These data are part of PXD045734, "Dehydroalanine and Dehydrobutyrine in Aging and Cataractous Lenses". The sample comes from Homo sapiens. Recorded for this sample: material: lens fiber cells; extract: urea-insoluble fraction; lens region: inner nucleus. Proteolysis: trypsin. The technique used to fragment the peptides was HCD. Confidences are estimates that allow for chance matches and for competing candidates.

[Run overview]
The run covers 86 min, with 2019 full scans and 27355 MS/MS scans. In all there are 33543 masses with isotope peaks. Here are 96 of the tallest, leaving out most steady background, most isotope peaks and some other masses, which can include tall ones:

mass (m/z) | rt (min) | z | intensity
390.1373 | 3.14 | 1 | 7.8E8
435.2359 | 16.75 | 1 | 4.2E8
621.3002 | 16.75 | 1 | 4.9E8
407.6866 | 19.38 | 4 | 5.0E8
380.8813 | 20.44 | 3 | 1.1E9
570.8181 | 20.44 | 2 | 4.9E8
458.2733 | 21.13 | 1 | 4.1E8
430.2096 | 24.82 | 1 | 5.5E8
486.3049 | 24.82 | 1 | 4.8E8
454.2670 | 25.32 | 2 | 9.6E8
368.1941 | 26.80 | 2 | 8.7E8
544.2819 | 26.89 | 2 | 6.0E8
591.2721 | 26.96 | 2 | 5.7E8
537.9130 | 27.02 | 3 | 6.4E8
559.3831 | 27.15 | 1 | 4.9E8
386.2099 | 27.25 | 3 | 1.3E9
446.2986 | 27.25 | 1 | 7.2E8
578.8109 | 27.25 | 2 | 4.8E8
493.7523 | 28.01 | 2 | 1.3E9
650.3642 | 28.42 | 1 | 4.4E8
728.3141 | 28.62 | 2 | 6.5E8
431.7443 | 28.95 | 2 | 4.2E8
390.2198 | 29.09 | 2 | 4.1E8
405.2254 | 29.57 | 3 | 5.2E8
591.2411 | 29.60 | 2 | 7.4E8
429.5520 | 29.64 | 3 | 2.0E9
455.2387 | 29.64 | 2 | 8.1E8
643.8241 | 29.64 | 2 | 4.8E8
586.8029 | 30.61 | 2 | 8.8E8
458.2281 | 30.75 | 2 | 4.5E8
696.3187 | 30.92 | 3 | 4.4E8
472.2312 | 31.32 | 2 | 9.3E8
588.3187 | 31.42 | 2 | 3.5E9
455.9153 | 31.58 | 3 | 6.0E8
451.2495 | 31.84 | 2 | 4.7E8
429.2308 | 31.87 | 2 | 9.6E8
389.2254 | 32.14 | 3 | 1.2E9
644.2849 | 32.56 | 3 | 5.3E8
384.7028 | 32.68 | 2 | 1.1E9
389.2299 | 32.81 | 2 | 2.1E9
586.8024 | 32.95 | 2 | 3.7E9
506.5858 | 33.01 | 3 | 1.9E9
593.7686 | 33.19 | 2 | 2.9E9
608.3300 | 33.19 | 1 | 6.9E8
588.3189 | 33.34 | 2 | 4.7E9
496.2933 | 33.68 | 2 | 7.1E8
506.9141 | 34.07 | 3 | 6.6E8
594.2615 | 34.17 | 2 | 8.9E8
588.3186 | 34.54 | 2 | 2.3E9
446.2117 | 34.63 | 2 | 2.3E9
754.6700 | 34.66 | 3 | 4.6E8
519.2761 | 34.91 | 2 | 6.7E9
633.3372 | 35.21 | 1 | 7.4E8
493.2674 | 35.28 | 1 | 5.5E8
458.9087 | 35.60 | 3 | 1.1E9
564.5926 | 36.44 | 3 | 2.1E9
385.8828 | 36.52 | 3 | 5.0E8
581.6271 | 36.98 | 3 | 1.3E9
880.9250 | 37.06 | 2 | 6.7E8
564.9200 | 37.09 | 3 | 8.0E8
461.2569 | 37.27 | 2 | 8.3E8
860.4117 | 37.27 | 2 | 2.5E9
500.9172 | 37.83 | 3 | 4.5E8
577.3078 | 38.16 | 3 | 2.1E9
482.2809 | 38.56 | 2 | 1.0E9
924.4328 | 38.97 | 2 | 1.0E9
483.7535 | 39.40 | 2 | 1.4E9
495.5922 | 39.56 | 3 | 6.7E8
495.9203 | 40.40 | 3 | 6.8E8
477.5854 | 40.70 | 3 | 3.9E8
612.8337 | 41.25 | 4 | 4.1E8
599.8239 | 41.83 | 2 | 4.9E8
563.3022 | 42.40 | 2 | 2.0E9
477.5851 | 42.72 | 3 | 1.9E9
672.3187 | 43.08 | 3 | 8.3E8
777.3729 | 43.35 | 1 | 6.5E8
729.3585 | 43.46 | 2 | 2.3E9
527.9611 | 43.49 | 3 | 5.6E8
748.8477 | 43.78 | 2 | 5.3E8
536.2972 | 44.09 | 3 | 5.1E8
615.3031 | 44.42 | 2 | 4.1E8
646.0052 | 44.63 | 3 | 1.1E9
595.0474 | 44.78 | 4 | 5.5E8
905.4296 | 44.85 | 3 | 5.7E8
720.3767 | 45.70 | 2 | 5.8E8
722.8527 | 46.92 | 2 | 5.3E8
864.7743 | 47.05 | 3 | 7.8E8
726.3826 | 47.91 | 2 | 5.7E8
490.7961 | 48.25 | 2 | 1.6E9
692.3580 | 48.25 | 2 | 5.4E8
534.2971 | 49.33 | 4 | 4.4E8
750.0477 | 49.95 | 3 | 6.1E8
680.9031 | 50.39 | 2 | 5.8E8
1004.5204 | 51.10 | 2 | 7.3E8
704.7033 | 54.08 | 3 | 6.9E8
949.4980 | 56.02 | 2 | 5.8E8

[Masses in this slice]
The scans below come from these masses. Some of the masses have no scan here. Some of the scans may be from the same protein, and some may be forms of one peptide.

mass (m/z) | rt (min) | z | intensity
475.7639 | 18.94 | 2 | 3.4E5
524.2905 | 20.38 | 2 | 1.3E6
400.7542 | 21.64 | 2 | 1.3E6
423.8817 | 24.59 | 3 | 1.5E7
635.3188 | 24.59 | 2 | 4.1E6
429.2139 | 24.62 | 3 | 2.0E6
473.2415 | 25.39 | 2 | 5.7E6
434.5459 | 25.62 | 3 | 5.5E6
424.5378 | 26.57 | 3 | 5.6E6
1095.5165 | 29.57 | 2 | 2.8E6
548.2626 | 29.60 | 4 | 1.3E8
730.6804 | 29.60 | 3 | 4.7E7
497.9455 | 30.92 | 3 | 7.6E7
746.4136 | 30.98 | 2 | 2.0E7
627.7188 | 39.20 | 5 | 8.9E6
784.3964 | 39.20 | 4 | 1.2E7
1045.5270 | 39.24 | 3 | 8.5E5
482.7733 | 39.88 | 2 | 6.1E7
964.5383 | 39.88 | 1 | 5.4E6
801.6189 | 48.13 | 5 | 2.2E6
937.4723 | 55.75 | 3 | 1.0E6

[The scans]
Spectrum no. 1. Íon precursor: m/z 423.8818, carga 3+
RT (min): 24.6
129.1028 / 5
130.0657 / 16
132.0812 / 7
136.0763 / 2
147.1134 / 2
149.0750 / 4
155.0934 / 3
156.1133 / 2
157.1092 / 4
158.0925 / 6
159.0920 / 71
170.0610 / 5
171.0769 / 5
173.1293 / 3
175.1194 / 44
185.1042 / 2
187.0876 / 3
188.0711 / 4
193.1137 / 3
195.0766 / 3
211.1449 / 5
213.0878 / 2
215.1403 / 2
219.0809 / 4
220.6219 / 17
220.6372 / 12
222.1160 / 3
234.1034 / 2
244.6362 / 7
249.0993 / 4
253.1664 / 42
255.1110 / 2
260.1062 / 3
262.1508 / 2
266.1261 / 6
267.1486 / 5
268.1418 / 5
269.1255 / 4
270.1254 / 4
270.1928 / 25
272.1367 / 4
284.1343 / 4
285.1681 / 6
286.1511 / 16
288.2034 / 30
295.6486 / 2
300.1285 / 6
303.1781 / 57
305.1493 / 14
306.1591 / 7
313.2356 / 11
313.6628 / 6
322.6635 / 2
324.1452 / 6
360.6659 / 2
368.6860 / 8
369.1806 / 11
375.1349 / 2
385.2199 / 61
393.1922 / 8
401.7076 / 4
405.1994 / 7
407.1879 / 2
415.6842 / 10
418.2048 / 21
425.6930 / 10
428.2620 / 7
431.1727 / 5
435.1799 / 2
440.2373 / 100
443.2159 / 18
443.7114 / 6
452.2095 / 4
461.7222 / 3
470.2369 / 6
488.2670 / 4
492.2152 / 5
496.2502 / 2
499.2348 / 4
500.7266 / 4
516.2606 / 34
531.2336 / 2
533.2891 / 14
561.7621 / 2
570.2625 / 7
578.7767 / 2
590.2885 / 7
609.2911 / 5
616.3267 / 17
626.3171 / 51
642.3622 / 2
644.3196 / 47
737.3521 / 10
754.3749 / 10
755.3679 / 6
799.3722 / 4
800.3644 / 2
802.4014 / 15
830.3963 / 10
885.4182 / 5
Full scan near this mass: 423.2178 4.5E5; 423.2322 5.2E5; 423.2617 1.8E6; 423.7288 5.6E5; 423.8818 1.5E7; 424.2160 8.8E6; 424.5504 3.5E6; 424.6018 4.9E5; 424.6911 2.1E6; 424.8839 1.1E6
Proposed peptide: IRDMQWHQR (99%)
Source protein: Beta-crystallin B2 (CRYBB2, P43320)
Matched peaks: y1-H2O (157.11), y1-NH3 (158.09), Imm-W (159.09), y1 (175.12), b3²⁺ (193.11), y3²⁺ (220.62), b2-NH3 (253.17), MQ internal (260.11), HQ internal (266.13), b2 (270.19), RD internal (272.14), y2-H2O (285.17), y2-NH3 (286.15), y2 (303.18), y4-NH3²⁺ (305.15), y4²⁺ (313.66), b5²⁺ (322.66), WH internal (324.15), y5-NH3²⁺ (369.18), DMQ internal (375.13), b3 (385.22), b6-NH3²⁺ (407.19), precursor-NH3³⁺ (418.20), y3 (440.24), y6²⁺ (443.22), a4 (488.27), y7-NH3²⁺ (492.22), b4-NH3 (499.23), y7²⁺ (500.73), b4 (516.26), RDMQ internal (531.23), y8-NH3²⁺ (570.26), y8²⁺ (578.78), y4-NH3 (609.29), a5 (616.33), y4 (626.32), b5 (644.32), y5-NH3 (737.35), y5 (754.37), a6 (802.40), b6 (830.40), y6 (885.42)

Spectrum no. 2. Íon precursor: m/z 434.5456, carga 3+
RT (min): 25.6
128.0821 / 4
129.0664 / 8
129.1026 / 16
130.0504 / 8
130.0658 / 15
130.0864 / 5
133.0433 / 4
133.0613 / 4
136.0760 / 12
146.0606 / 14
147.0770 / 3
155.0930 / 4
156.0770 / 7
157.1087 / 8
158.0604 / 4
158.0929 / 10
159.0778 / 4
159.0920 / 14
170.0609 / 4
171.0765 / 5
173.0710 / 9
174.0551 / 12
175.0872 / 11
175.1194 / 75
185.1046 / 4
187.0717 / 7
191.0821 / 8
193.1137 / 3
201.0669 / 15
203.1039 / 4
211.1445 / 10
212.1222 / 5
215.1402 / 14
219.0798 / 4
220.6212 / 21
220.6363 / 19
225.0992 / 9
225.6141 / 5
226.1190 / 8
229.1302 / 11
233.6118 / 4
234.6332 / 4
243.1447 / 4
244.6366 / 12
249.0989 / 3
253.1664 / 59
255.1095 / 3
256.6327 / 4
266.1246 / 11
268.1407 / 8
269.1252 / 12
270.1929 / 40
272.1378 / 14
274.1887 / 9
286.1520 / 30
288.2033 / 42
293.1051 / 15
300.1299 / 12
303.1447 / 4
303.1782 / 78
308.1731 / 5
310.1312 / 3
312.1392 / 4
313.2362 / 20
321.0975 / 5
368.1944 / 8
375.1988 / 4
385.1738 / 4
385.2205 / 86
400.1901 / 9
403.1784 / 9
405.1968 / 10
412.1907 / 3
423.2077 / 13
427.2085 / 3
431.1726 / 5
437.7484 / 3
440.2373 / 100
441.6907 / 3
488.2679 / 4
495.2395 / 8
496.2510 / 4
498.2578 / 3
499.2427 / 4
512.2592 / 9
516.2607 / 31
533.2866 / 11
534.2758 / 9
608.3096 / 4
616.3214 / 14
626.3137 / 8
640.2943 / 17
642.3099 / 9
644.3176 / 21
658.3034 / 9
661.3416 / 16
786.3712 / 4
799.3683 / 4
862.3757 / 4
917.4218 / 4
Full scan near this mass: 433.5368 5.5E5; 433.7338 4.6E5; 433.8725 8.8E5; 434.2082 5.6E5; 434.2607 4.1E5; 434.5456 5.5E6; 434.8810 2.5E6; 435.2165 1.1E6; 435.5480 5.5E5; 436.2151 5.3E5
Compared with scan 1, this peptide measures about 31.99 Da heavier. The peaks in common include scan 1's b3, b3²⁺, b4, b5, y1, y2, y3 and y3²⁺. Moved by the same mass: scan 1's y4 to 658.30, y5 to 786.37.
Proposed peptide: IRDMQW(diox)HQR (90%)
Source protein: Beta-crystallin B2 (CRYBB2, P43320)
Matched peaks: y1-H2O (157.11), y1-NH3 (158.09), Imm-W (159.09), y1 (175.12), b3²⁺ (193.11), y3²⁺ (220.62), b2-NH3 (253.17), HQ internal (266.12), b2 (270.19), RD internal (272.14), y2-NH3 (286.15), y2 (303.18), b3-NH3 (368.19), y5-NH3²⁺ (385.17), b3 (385.22), RDM internal (403.18), y3-NH3 (423.21), y3 (440.24), a4 (488.27), b4 (516.26), a5 (616.32), b5-H2O (626.31), y4-H2O (640.29), b5 (644.32), y4 (658.30), y5 (786.37)

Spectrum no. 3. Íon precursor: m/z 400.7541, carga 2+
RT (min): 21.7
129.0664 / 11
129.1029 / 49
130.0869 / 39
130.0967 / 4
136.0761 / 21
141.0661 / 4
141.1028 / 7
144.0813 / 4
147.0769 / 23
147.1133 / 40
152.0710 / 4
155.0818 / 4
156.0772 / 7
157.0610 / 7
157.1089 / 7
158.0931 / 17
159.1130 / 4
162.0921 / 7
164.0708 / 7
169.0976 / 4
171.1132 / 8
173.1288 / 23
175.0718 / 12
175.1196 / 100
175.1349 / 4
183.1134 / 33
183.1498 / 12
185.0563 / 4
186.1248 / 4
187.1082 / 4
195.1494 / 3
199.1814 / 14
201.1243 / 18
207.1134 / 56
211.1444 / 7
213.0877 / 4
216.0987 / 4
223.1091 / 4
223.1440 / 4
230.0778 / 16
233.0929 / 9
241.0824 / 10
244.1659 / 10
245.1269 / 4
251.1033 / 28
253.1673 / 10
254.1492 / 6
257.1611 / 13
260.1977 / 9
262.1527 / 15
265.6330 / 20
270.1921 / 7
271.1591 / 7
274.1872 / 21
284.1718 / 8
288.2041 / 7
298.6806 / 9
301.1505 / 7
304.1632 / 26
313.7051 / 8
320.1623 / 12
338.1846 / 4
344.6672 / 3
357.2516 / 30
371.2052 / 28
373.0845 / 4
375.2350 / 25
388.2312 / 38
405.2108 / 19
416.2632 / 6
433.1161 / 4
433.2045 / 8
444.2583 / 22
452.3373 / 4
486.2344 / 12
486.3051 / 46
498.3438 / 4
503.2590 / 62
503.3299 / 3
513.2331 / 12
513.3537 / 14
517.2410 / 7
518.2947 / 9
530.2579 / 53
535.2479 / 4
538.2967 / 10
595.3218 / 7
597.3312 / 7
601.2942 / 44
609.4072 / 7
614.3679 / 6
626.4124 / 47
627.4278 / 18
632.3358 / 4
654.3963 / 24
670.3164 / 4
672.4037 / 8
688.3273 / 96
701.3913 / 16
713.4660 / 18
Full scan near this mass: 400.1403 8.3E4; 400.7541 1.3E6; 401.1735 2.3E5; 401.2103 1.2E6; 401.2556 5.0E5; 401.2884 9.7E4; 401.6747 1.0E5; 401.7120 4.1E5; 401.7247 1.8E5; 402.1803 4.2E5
Proposed peptide: SSLRPIK (99%)
Source protein: Beta-crystallin B2 (CRYBB2, P43320)
Matched peaks: y1-H2O (129.10), y1-NH3 (130.09), a2 (147.08), y1 (147.11), b2-H2O (157.06), b2 (175.07), y2 (260.20), b5-H2O²⁺ (262.15), b5²⁺ (271.16), y3 (357.25), a4 (416.26), b4 (444.26), y4 (513.35), y5-NH3 (609.41), b6 (654.40), y6 (713.47)

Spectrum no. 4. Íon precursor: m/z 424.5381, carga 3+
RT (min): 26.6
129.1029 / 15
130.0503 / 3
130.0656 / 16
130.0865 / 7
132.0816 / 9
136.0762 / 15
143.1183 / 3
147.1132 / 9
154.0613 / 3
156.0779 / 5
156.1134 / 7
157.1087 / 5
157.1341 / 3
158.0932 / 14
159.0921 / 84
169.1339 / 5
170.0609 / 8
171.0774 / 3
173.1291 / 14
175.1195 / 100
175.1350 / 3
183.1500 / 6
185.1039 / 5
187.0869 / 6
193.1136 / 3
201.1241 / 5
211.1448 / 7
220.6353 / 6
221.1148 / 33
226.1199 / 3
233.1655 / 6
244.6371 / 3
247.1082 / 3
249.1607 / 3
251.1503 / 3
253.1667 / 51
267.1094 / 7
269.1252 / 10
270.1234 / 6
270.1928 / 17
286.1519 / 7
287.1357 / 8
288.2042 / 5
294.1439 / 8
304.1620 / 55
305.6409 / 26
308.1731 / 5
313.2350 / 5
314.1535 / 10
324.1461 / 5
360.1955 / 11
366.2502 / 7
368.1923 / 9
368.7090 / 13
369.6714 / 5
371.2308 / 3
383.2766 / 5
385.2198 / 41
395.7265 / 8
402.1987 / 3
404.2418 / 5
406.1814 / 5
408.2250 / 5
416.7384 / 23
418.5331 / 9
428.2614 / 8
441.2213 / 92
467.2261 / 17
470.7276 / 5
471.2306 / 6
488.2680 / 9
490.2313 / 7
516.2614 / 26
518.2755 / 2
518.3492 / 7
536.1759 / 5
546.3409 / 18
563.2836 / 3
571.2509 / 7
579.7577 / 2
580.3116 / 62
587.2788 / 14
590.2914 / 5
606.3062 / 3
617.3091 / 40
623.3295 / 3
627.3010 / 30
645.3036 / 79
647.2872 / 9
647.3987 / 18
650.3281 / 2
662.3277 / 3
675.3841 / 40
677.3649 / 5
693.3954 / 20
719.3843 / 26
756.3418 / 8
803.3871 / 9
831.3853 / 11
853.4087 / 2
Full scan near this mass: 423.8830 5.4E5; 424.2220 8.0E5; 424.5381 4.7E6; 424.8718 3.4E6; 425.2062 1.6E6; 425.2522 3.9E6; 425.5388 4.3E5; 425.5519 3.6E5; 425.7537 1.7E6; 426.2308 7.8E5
Against scan 1, this peptide measures about 1.97 Da heavier. Recurring here: scan 1's b2, b3, b3²⁺, b4 and y1. Moved by the same mass, divided by the ion's charge: scan 1's y5 to 756.34, y8²⁺ to 579.76.
Proposed peptide: IRDMQ(deam)WHQ(deam)R (99%)
Source protein: Beta-crystallin B2 (CRYBB2, P43320)
Matched peaks: y1-H2O (157.11), y1-NH3 (158.09), Imm-W (159.09), y1 (175.12), b3²⁺ (193.11), y3²⁺ (221.11), b2-NH3 (253.17), HQ(deam) internal (267.11), b2 (270.19), y2-H2O (286.15), y2-NH3 (287.14), y2 (304.16), y4-NH3²⁺ (305.64), y4²⁺ (314.15), WH internal (324.15), b3-NH3 (368.19), b3 (385.22), precursor-H2O³⁺ (418.53), y3 (441.22), a4 (488.27), b4 (516.26), y8-NH3²⁺ (571.25), y8²⁺ (579.76), a5 (617.31), y4 (627.30), b5 (645.30), y5 (756.34), a6 (803.39), b6 (831.39)

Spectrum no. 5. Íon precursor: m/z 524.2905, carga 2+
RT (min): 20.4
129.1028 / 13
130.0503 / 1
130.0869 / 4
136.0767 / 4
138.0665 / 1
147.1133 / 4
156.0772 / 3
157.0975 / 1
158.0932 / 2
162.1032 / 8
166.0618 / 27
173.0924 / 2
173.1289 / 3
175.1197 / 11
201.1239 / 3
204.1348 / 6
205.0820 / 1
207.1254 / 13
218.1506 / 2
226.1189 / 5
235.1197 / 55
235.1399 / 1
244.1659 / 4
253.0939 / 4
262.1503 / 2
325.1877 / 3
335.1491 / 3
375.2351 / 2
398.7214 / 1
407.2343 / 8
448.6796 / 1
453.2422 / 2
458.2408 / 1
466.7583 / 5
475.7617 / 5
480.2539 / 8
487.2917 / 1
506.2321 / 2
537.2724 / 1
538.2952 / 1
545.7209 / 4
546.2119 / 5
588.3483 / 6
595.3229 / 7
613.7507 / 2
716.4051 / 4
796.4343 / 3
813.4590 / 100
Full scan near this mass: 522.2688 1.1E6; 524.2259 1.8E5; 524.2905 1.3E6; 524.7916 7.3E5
Proposed peptide: PHPQVQSVR (99%)
Source protein: Beta-crystallin B2 (CRYBB2, P43320)
Matched peaks: y1-NH3 (158.09), y1 (175.12), a2 (207.13), PQ internal (226.12), b2 (235.12), PQV internal (325.19), y7-NH3²⁺ (398.72), y7²⁺ (407.23), y8-H2O²⁺ (466.76), y8²⁺ (475.76), y5 (588.35), y6 (716.41), y7-NH3 (796.43), y7 (813.46)

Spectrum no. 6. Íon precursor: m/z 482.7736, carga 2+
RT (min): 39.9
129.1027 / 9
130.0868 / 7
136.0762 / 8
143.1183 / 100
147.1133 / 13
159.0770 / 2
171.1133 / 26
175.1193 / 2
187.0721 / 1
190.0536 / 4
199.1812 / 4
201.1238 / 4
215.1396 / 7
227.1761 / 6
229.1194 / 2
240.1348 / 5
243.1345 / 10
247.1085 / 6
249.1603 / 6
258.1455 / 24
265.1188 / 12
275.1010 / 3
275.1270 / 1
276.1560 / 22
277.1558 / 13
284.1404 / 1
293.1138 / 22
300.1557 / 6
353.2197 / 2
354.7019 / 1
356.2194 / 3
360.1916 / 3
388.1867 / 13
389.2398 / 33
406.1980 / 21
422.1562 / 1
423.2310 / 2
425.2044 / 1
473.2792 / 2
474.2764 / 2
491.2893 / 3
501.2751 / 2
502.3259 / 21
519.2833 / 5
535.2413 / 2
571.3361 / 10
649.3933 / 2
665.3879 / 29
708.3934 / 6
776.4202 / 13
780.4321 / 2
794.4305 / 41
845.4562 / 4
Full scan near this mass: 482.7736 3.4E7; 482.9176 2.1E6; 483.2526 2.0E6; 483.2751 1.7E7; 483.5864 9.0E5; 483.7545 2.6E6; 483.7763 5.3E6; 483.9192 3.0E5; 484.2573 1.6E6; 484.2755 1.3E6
Proposed peptide: GLQ(deam)YLLEK (99%)
Source protein: Beta-crystallin B2 (CRYBB2, P43320)
Matched peaks: y1-H2O (129.10), y1-NH3 (130.09), Imm-Y (136.08), a2 (143.12), y1 (147.11), b2 (171.11), LL-CO internal (199.18), LQ(deam)-CO internal (215.14), LL internal (227.18), LQ(deam) internal (243.13), YL-CO internal (249.16), y2-H2O (258.15), Q(deam)Y-CO internal (265.12), y2 (276.16), YL internal (277.16), Q(deam)Y internal (293.11), b3 (300.16), LLE internal (356.22), y3 (389.24), LQ(deam)Y internal (406.20), y4 (502.33), LQ(deam)YL internal (519.28), y5 (665.39), y6-H2O (776.42), y6 (794.43)

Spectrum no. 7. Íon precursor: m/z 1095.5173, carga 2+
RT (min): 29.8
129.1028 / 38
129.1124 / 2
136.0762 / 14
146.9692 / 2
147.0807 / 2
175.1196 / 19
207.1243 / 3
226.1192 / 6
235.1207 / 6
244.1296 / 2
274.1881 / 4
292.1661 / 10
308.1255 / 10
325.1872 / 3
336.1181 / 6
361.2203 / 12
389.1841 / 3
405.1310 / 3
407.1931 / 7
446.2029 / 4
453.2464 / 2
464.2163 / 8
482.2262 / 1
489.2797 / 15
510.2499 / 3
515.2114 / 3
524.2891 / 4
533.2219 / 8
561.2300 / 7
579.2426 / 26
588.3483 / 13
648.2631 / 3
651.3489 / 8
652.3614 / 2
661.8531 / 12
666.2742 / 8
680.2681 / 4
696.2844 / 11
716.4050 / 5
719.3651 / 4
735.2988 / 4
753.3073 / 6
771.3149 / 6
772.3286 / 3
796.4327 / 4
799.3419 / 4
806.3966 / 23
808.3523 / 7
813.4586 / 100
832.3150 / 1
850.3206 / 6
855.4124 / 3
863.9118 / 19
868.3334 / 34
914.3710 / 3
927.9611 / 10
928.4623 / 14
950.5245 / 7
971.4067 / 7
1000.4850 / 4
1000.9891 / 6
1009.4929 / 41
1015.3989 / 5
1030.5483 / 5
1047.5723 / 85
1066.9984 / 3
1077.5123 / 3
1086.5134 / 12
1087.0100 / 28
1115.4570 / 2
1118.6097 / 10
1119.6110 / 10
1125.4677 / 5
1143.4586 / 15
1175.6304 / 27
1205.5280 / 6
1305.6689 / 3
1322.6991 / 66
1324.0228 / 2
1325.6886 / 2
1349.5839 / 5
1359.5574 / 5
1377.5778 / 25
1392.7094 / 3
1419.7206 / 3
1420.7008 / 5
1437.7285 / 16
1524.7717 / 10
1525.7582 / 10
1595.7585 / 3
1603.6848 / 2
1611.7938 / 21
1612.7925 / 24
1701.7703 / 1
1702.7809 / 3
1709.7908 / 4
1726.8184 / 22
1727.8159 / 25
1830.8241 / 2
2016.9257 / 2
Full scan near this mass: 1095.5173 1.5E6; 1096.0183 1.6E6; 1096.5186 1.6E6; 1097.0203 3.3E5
Against scan 5, this peptide measures about 1142.45 Da heavier. Shared peaks include scan 5's y1, y5, y6 and y7. Moved by the same mass: that scan's b2 to 1377.58 (b13 here).
Proposed peptide: GDYKDSSDFGAPHPQVQSVR (99%)
Source protein: Beta-crystallin B2 (CRYBB2, P43320)
Matched peaks: Imm-R (129.11), Imm-Y (136.08), y1 (175.12), PH-CO internal (207.12), PQ internal (226.12), PH internal (235.12), KD internal (244.13), y2 (274.19), YK internal (292.17), a3 (308.13), PQV internal (325.19), b3 (336.12), y3 (361.22), DYK internal (407.19), b4-H2O (446.20), PQVQ internal (453.25), b4 (464.22), y4 (489.28), b5-H2O (561.23), b5 (579.24), y5 (588.35), b6-H2O (648.26), y12²⁺ (661.85), b6 (666.27), y6 (716.41), y13²⁺ (719.37), b7-H2O (735.30), b7 (753.31), y7-NH3 (796.43), y15²⁺ (806.40), y7 (813.46), b8-H2O (850.32), y16²⁺ (863.91), b8 (868.33), y17²⁺ (927.96), y17²⁺+i (928.46), y8 (950.52), y18-H2O²⁺ (1000.49), y18-H2O²⁺+i (1000.99), y18²⁺ (1009.49), b9 (1015.40), y9-NH3 (1030.55), y9 (1047.57), y19²⁺ (1067.00), precursor-H2O²⁺ (1086.51), precursor-NH3²⁺ (1087.01), y10 (1118.61), y10+i (1119.61), b11 (1143.46), y11 (1175.63), y12-NH3 (1305.67), y12 (1322.70), a13 (1349.58), b13-H2O (1359.56), b13 (1377.58), y13-H2O (1419.72), y13-NH3 (1420.70), y13 (1437.73), y14 (1524.77), y15 (1611.79), y15+i (1612.79), y16-NH3 (1709.79), y16 (1726.82), y16+i (1727.82)

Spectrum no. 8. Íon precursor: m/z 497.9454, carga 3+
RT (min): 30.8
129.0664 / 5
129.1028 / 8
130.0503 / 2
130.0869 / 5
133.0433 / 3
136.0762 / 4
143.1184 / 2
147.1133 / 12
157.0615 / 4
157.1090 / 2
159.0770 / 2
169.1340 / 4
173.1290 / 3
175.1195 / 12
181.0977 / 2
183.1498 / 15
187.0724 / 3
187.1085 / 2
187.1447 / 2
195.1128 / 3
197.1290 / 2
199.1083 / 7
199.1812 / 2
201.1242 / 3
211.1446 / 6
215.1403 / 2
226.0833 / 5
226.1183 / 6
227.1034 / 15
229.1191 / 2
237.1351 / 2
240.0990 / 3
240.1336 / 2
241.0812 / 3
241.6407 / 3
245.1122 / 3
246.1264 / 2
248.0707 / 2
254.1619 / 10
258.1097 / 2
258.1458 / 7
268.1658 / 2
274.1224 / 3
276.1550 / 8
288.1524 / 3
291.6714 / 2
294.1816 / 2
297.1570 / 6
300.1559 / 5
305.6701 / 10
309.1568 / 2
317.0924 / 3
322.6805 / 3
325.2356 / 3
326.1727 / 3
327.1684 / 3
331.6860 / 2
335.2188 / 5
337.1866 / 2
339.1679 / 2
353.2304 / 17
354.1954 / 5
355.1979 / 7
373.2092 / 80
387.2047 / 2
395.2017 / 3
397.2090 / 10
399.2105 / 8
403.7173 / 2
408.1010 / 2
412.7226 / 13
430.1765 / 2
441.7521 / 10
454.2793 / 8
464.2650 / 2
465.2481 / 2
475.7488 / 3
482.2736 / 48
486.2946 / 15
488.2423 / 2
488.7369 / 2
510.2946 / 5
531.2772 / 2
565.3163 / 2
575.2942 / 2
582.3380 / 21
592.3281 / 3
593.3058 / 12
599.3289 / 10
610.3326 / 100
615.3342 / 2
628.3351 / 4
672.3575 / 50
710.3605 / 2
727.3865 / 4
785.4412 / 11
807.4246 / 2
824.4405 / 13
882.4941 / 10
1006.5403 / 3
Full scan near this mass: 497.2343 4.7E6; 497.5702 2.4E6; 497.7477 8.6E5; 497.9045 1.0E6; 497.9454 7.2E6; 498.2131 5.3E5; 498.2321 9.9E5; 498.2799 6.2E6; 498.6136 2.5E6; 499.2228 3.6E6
Proposed peptide: RPVEQPLGEIPEK (99%)
Source protein: Gap junction alpha-8 protein (GJA8, P48165)
Matched peaks: y1-H2O (129.10), y1-NH3 (130.09), y1 (147.11), GE-CO internal (159.08), PV-CO internal (169.13), PL-CO internal (183.15), GE internal (187.07), y3²⁺ (187.11), PV internal (197.13), PE-CO internal (199.11), VE-CO internal (201.12), PL internal (211.14), QP internal (226.12), PE internal (227.10), VE internal (229.12), b2-NH3 (237.14), EQ-H2O internal (240.10), b4²⁺ (241.64), b2 (254.16), EQ internal (258.11), y2-H2O (258.15), PLG internal (268.17), y2 (276.16), b5-NH3²⁺ (297.16), LGE internal (300.16), b5²⁺ (305.67), a3 (325.24), PVE internal (326.17), b3-H2O (335.22), b3 (353.23), b6²⁺ (354.20), y3-H2O (355.20), y3 (373.21), PLGE internal (397.21), y8²⁺ (441.75), a4 (454.28), b4-H2O (464.27), b4-NH3 (465.25), b4 (482.27), y4 (486.29), PLGEI internal (510.29), a5 (582.34), b5-H2O (592.33), b5-NH3 (593.31), b5 (610.33), y5 (615.33), y6 (672.36), y7 (785.44), y8 (882.49), b9 (1006.54)

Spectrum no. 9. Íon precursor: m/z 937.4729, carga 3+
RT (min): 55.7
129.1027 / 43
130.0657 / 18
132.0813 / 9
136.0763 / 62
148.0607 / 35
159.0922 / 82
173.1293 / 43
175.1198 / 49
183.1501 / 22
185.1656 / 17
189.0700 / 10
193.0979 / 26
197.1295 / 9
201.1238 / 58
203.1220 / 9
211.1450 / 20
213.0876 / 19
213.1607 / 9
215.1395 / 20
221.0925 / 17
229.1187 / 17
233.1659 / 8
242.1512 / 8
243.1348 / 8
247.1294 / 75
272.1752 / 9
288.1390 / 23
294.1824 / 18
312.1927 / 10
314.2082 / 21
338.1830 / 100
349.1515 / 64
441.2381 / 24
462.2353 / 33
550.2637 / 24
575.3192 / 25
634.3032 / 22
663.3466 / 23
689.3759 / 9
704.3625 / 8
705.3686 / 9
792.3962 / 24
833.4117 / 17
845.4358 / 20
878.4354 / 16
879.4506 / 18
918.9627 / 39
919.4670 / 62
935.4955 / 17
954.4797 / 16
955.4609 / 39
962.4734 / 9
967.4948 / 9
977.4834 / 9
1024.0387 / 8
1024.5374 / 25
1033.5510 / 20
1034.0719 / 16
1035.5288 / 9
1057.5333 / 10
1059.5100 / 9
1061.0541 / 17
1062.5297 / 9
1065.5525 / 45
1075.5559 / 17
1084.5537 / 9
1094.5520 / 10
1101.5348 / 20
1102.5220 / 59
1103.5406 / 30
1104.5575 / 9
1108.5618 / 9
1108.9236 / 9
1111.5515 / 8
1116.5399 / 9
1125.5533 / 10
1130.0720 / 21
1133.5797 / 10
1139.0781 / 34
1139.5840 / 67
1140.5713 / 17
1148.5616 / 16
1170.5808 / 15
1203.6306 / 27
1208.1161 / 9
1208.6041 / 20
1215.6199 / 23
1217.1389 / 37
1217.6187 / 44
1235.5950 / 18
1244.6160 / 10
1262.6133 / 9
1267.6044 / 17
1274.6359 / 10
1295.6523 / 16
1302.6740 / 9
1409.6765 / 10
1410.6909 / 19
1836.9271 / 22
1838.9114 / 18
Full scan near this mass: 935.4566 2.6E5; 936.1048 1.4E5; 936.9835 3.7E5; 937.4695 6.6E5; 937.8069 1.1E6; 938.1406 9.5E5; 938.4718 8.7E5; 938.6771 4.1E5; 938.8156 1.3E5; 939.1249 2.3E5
Proposed peptide: GYQLLEEEKIVSHYFPLTEVGMVE (99%)
Source protein: Gap junction alpha-8 protein (GJA8, P48165)
Matched peaks: Imm-Y (136.08), y1 (148.06), a2 (193.10), b2 (221.09), y2-H2O (229.12), y2 (247.13), VGM internal (288.14), PLT-H2O internal (294.18), PLT internal (312.19), b3 (349.15), PLTE internal (441.24), b4 (462.24), b5 (575.32), b6 (704.36), b7 (833.41), b14²⁺ (845.44), b15²⁺ (918.96), b15²⁺+i (919.47), b16²⁺ (967.49), b17²⁺ (1024.04), b18-H2O²⁺ (1065.55), y10-H2O (1103.54), b19-H2O²⁺ (1130.07), b19²⁺ (1139.08), b19²⁺+i (1139.58), b10 (1203.63), b21-H2O²⁺ (1208.12), b21-NH3²⁺ (1208.60), y22²⁺ (1295.65), b15 (1836.93)

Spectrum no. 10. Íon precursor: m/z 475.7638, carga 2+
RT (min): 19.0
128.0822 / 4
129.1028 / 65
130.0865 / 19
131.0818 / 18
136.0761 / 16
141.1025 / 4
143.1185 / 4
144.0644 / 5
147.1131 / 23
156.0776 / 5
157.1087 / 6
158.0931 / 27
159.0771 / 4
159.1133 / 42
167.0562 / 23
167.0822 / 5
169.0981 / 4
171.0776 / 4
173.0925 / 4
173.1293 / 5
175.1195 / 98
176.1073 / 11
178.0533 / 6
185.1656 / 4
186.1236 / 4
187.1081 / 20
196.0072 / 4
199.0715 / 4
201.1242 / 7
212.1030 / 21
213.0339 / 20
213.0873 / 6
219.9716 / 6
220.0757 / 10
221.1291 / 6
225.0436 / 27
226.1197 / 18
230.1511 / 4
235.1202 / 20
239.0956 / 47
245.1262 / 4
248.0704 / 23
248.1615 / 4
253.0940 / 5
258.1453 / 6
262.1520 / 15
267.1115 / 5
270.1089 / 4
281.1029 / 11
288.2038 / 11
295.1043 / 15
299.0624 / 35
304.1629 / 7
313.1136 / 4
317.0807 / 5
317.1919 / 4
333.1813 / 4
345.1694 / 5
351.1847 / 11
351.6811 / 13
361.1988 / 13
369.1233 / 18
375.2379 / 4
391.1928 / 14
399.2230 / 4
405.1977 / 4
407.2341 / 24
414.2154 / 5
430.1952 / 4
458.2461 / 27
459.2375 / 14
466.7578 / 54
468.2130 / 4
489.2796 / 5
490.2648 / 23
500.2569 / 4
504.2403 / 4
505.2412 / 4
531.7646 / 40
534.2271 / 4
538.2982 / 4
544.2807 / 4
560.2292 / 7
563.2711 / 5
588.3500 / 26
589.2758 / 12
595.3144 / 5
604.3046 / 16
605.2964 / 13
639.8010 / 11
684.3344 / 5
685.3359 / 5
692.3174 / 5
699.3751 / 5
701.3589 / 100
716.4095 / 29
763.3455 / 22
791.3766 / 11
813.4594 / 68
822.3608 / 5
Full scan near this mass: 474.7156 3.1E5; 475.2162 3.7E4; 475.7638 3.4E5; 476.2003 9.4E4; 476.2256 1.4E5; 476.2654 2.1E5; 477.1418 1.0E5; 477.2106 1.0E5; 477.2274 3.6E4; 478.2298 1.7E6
Relative to scan 5, this peptide measures about 97.05 Da lighter. The peaks in common include that scan's y1, y5, y6, y7 and y7²⁺.
Proposed peptide: HPQVQSVR (98%)
Source protein: Beta-crystallin B2 (CRYBB2, P43320)
Matched peaks: y1-H2O (157.11), y1-NH3 (158.09), y1 (175.12), b2 (235.12), b3-H2O (345.17), y7²⁺ (407.23), precursor-H2O²⁺ (466.76), y4 (489.28), y5 (588.35), y6-NH3 (699.38), y6 (716.41), y7 (813.46)

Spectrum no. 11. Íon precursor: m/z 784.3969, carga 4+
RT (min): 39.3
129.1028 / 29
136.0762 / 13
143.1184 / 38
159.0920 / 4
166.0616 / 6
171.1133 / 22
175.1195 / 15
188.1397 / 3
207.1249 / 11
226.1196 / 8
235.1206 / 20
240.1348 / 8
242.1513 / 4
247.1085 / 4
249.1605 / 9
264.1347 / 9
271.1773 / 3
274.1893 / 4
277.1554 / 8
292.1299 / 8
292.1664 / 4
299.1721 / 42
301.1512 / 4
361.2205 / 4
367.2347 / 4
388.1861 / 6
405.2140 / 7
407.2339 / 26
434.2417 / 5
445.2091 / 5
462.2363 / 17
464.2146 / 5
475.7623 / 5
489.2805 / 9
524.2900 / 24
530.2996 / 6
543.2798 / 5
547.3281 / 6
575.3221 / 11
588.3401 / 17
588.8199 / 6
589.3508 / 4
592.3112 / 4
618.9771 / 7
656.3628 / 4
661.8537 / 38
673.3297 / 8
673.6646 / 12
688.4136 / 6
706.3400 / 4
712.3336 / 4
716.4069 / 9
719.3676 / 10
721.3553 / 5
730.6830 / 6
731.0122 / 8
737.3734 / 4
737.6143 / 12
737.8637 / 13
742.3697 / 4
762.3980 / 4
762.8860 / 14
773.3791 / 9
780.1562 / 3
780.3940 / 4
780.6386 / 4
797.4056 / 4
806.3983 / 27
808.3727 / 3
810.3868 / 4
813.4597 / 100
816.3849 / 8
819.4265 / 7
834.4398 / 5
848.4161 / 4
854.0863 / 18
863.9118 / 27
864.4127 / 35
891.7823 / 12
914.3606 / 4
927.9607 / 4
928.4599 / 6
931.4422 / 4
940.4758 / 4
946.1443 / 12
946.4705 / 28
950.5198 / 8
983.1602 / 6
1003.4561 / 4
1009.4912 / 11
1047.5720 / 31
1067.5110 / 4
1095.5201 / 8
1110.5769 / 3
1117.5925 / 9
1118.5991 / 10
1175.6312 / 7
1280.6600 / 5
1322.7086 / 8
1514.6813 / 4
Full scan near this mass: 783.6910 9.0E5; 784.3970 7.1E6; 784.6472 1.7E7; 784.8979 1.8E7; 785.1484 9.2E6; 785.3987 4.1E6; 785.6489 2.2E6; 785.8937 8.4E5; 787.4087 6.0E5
Against scan 7, the neutral mass is about 944.54 Da heavier. The peaks in common include that scan's y11, y12, y12²⁺, y13²⁺, y15²⁺, y16²⁺, y17²⁺ and y18²⁺. Shifted by that mass: that scan's b3 to 1280.66 (b11 here).
Proposed peptide: GLQYLLEKGDYKDSSDFGAPHPQVQSVR (99%)
Source protein: Beta-crystallin B2 (CRYBB2, P43320)
Matched peaks: Imm-Y (136.08), a2 (143.12), b2 (171.11), y1 (175.12), PH-CO internal (207.12), PQ internal (226.12), PH internal (235.12), LQ internal (242.15), YL-CO internal (249.16), QY-CO internal (264.13), a3 (271.18), y2 (274.19), YL internal (277.16), QY internal (292.13), YK internal (292.17), b3 (299.17), KGD internal (301.15), y3 (361.22), LQY internal (405.21), y7²⁺ (407.23), a4 (434.24), b4-NH3 (445.21), b4 (462.24), KGDY internal (464.21), y8²⁺ (475.76), y4 (489.28), y9²⁺ (524.29), a5 (547.33), b5 (575.32), y17³⁺ (618.98), y12²⁺ (661.85), y18³⁺ (673.33), y18³⁺+i (673.66), b6 (688.41), y6 (716.41), y13²⁺ (719.37), y20³⁺ (730.68), y20³⁺+i (731.01), b13²⁺ (762.40), y14²⁺ (762.89), y21³⁺ (773.38), b14-NH3²⁺ (797.41), y15²⁺ (806.40), y7 (813.46), y22³⁺ (816.38), y23³⁺ (854.09), y16²⁺ (863.91), y16²⁺+i (864.41), y24³⁺ (891.78), y17²⁺ (927.96), y17²⁺+i (928.46), y25³⁺ (946.14), y25³⁺+i (946.47), y8 (950.52), y18²⁺ (1009.49), y9 (1047.57), y20²⁺ (1095.52), b10 (1117.59), y10 (1118.60), y11 (1175.63), b11 (1280.66), y12 (1322.71)

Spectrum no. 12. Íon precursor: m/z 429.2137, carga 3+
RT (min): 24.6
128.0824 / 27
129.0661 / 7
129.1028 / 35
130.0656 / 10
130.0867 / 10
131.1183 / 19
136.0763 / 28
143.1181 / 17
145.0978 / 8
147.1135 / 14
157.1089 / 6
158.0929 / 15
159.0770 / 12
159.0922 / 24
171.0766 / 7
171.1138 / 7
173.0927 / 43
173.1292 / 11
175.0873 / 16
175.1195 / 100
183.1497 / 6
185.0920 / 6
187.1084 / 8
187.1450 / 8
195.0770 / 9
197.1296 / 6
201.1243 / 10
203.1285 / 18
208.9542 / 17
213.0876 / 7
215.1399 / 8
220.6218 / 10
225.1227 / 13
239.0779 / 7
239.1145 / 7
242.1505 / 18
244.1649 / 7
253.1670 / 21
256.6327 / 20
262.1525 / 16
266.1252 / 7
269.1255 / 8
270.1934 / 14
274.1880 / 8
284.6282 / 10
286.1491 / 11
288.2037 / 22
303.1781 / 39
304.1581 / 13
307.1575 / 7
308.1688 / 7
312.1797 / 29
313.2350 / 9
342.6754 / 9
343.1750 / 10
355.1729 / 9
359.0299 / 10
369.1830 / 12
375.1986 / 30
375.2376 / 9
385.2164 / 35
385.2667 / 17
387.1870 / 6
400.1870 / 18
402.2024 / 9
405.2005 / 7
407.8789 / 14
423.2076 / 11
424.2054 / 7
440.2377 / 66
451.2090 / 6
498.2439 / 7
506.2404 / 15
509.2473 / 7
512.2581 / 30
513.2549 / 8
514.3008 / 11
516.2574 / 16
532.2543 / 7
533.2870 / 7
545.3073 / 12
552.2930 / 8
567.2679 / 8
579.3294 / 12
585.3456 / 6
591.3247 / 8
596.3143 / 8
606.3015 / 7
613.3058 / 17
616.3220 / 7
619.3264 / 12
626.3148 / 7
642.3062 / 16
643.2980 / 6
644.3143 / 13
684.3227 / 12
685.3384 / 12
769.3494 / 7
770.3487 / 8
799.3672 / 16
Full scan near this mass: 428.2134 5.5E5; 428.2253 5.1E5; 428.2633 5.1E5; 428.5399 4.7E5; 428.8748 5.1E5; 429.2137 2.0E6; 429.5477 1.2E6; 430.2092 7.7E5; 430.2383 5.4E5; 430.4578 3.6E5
Proposed peptide: IRDMQW(ox)HQR (45%) or IRDM(ox)QWHQR (30%) or another sequence or form (25%)
The site of the modification is ambiguous.
Source protein: Beta-crystallin B2 (CRYBB2, P43320), if the peptide is right
Matched peaks (best match): y1-H2O (157.11), y1-NH3 (158.09), Imm-W (159.09), y1 (175.12), y3²⁺ (220.62), b2-NH3 (253.17), b2 (270.19), y2-NH3 (286.15), y2 (303.18), b3 (385.22), precursor-H2O³⁺ (423.21), y3 (440.24), y6²⁺ (451.21), b4-H2O (498.24), b4 (516.26), a5 (616.32), b5-H2O (626.31), y4 (642.31), b5 (644.31)

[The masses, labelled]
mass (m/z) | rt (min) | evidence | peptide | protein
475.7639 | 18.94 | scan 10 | HPQVQSVR | CRYBB2
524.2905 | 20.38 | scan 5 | PHPQVQSVR | CRYBB2
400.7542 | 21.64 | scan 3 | SSLRPIK | CRYBB2
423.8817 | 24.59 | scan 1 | IRDMQWHQR | CRYBB2
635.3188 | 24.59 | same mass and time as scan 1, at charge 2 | IRDMQWHQR | CRYBB2
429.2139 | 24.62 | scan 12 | IRDMQW(ox)HQR (only a guess) | CRYBB2, if the peptide is right
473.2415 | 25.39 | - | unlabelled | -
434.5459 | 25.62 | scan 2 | IRDMQW(diox)HQR | CRYBB2
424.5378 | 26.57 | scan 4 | IRDMQ(deam)WHQ(deam)R | CRYBB2
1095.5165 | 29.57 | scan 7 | GDYKDSSDFGAPHPQVQSVR | CRYBB2
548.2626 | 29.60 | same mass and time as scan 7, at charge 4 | GDYKDSSDFGAPHPQVQSVR | CRYBB2
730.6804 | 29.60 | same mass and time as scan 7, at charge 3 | GDYKDSSDFGAPHPQVQSVR | CRYBB2
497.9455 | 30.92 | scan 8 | RPVEQPLGEIPEK | GJA8
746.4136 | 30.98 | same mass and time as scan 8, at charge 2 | RPVEQPLGEIPEK | GJA8
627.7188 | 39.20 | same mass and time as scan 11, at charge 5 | GLQYLLEKGDYKDSSDFGAPHPQVQSVR | CRYBB2
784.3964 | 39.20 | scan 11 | GLQYLLEKGDYKDSSDFGAPHPQVQSVR | CRYBB2
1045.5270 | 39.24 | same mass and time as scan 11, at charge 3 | GLQYLLEKGDYKDSSDFGAPHPQVQSVR | CRYBB2
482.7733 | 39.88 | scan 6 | GLQ(deam)YLLEK | CRYBB2
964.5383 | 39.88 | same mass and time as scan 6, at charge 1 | GLQ(deam)YLLEK | CRYBB2
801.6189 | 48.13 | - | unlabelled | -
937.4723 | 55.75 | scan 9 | GYQLLEEEKIVSHYFPLTEVGMVE | GJA8

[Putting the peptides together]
- Scans 1, 2, 3, 4, 5, 6, 7, 10 and 11: 7 peptides of Beta-crystallin B2 (CRYBB2, P43320). These scans cover residues 95-101, 161-188 and 190-198 of its 205 residues. Scan 12 may belong here too.
- Scans 8 and 9: 2 peptides of Gap junction alpha-8 protein (GJA8, P48165). These scans cover residues 238-250 and 265-288 of its 433 residues.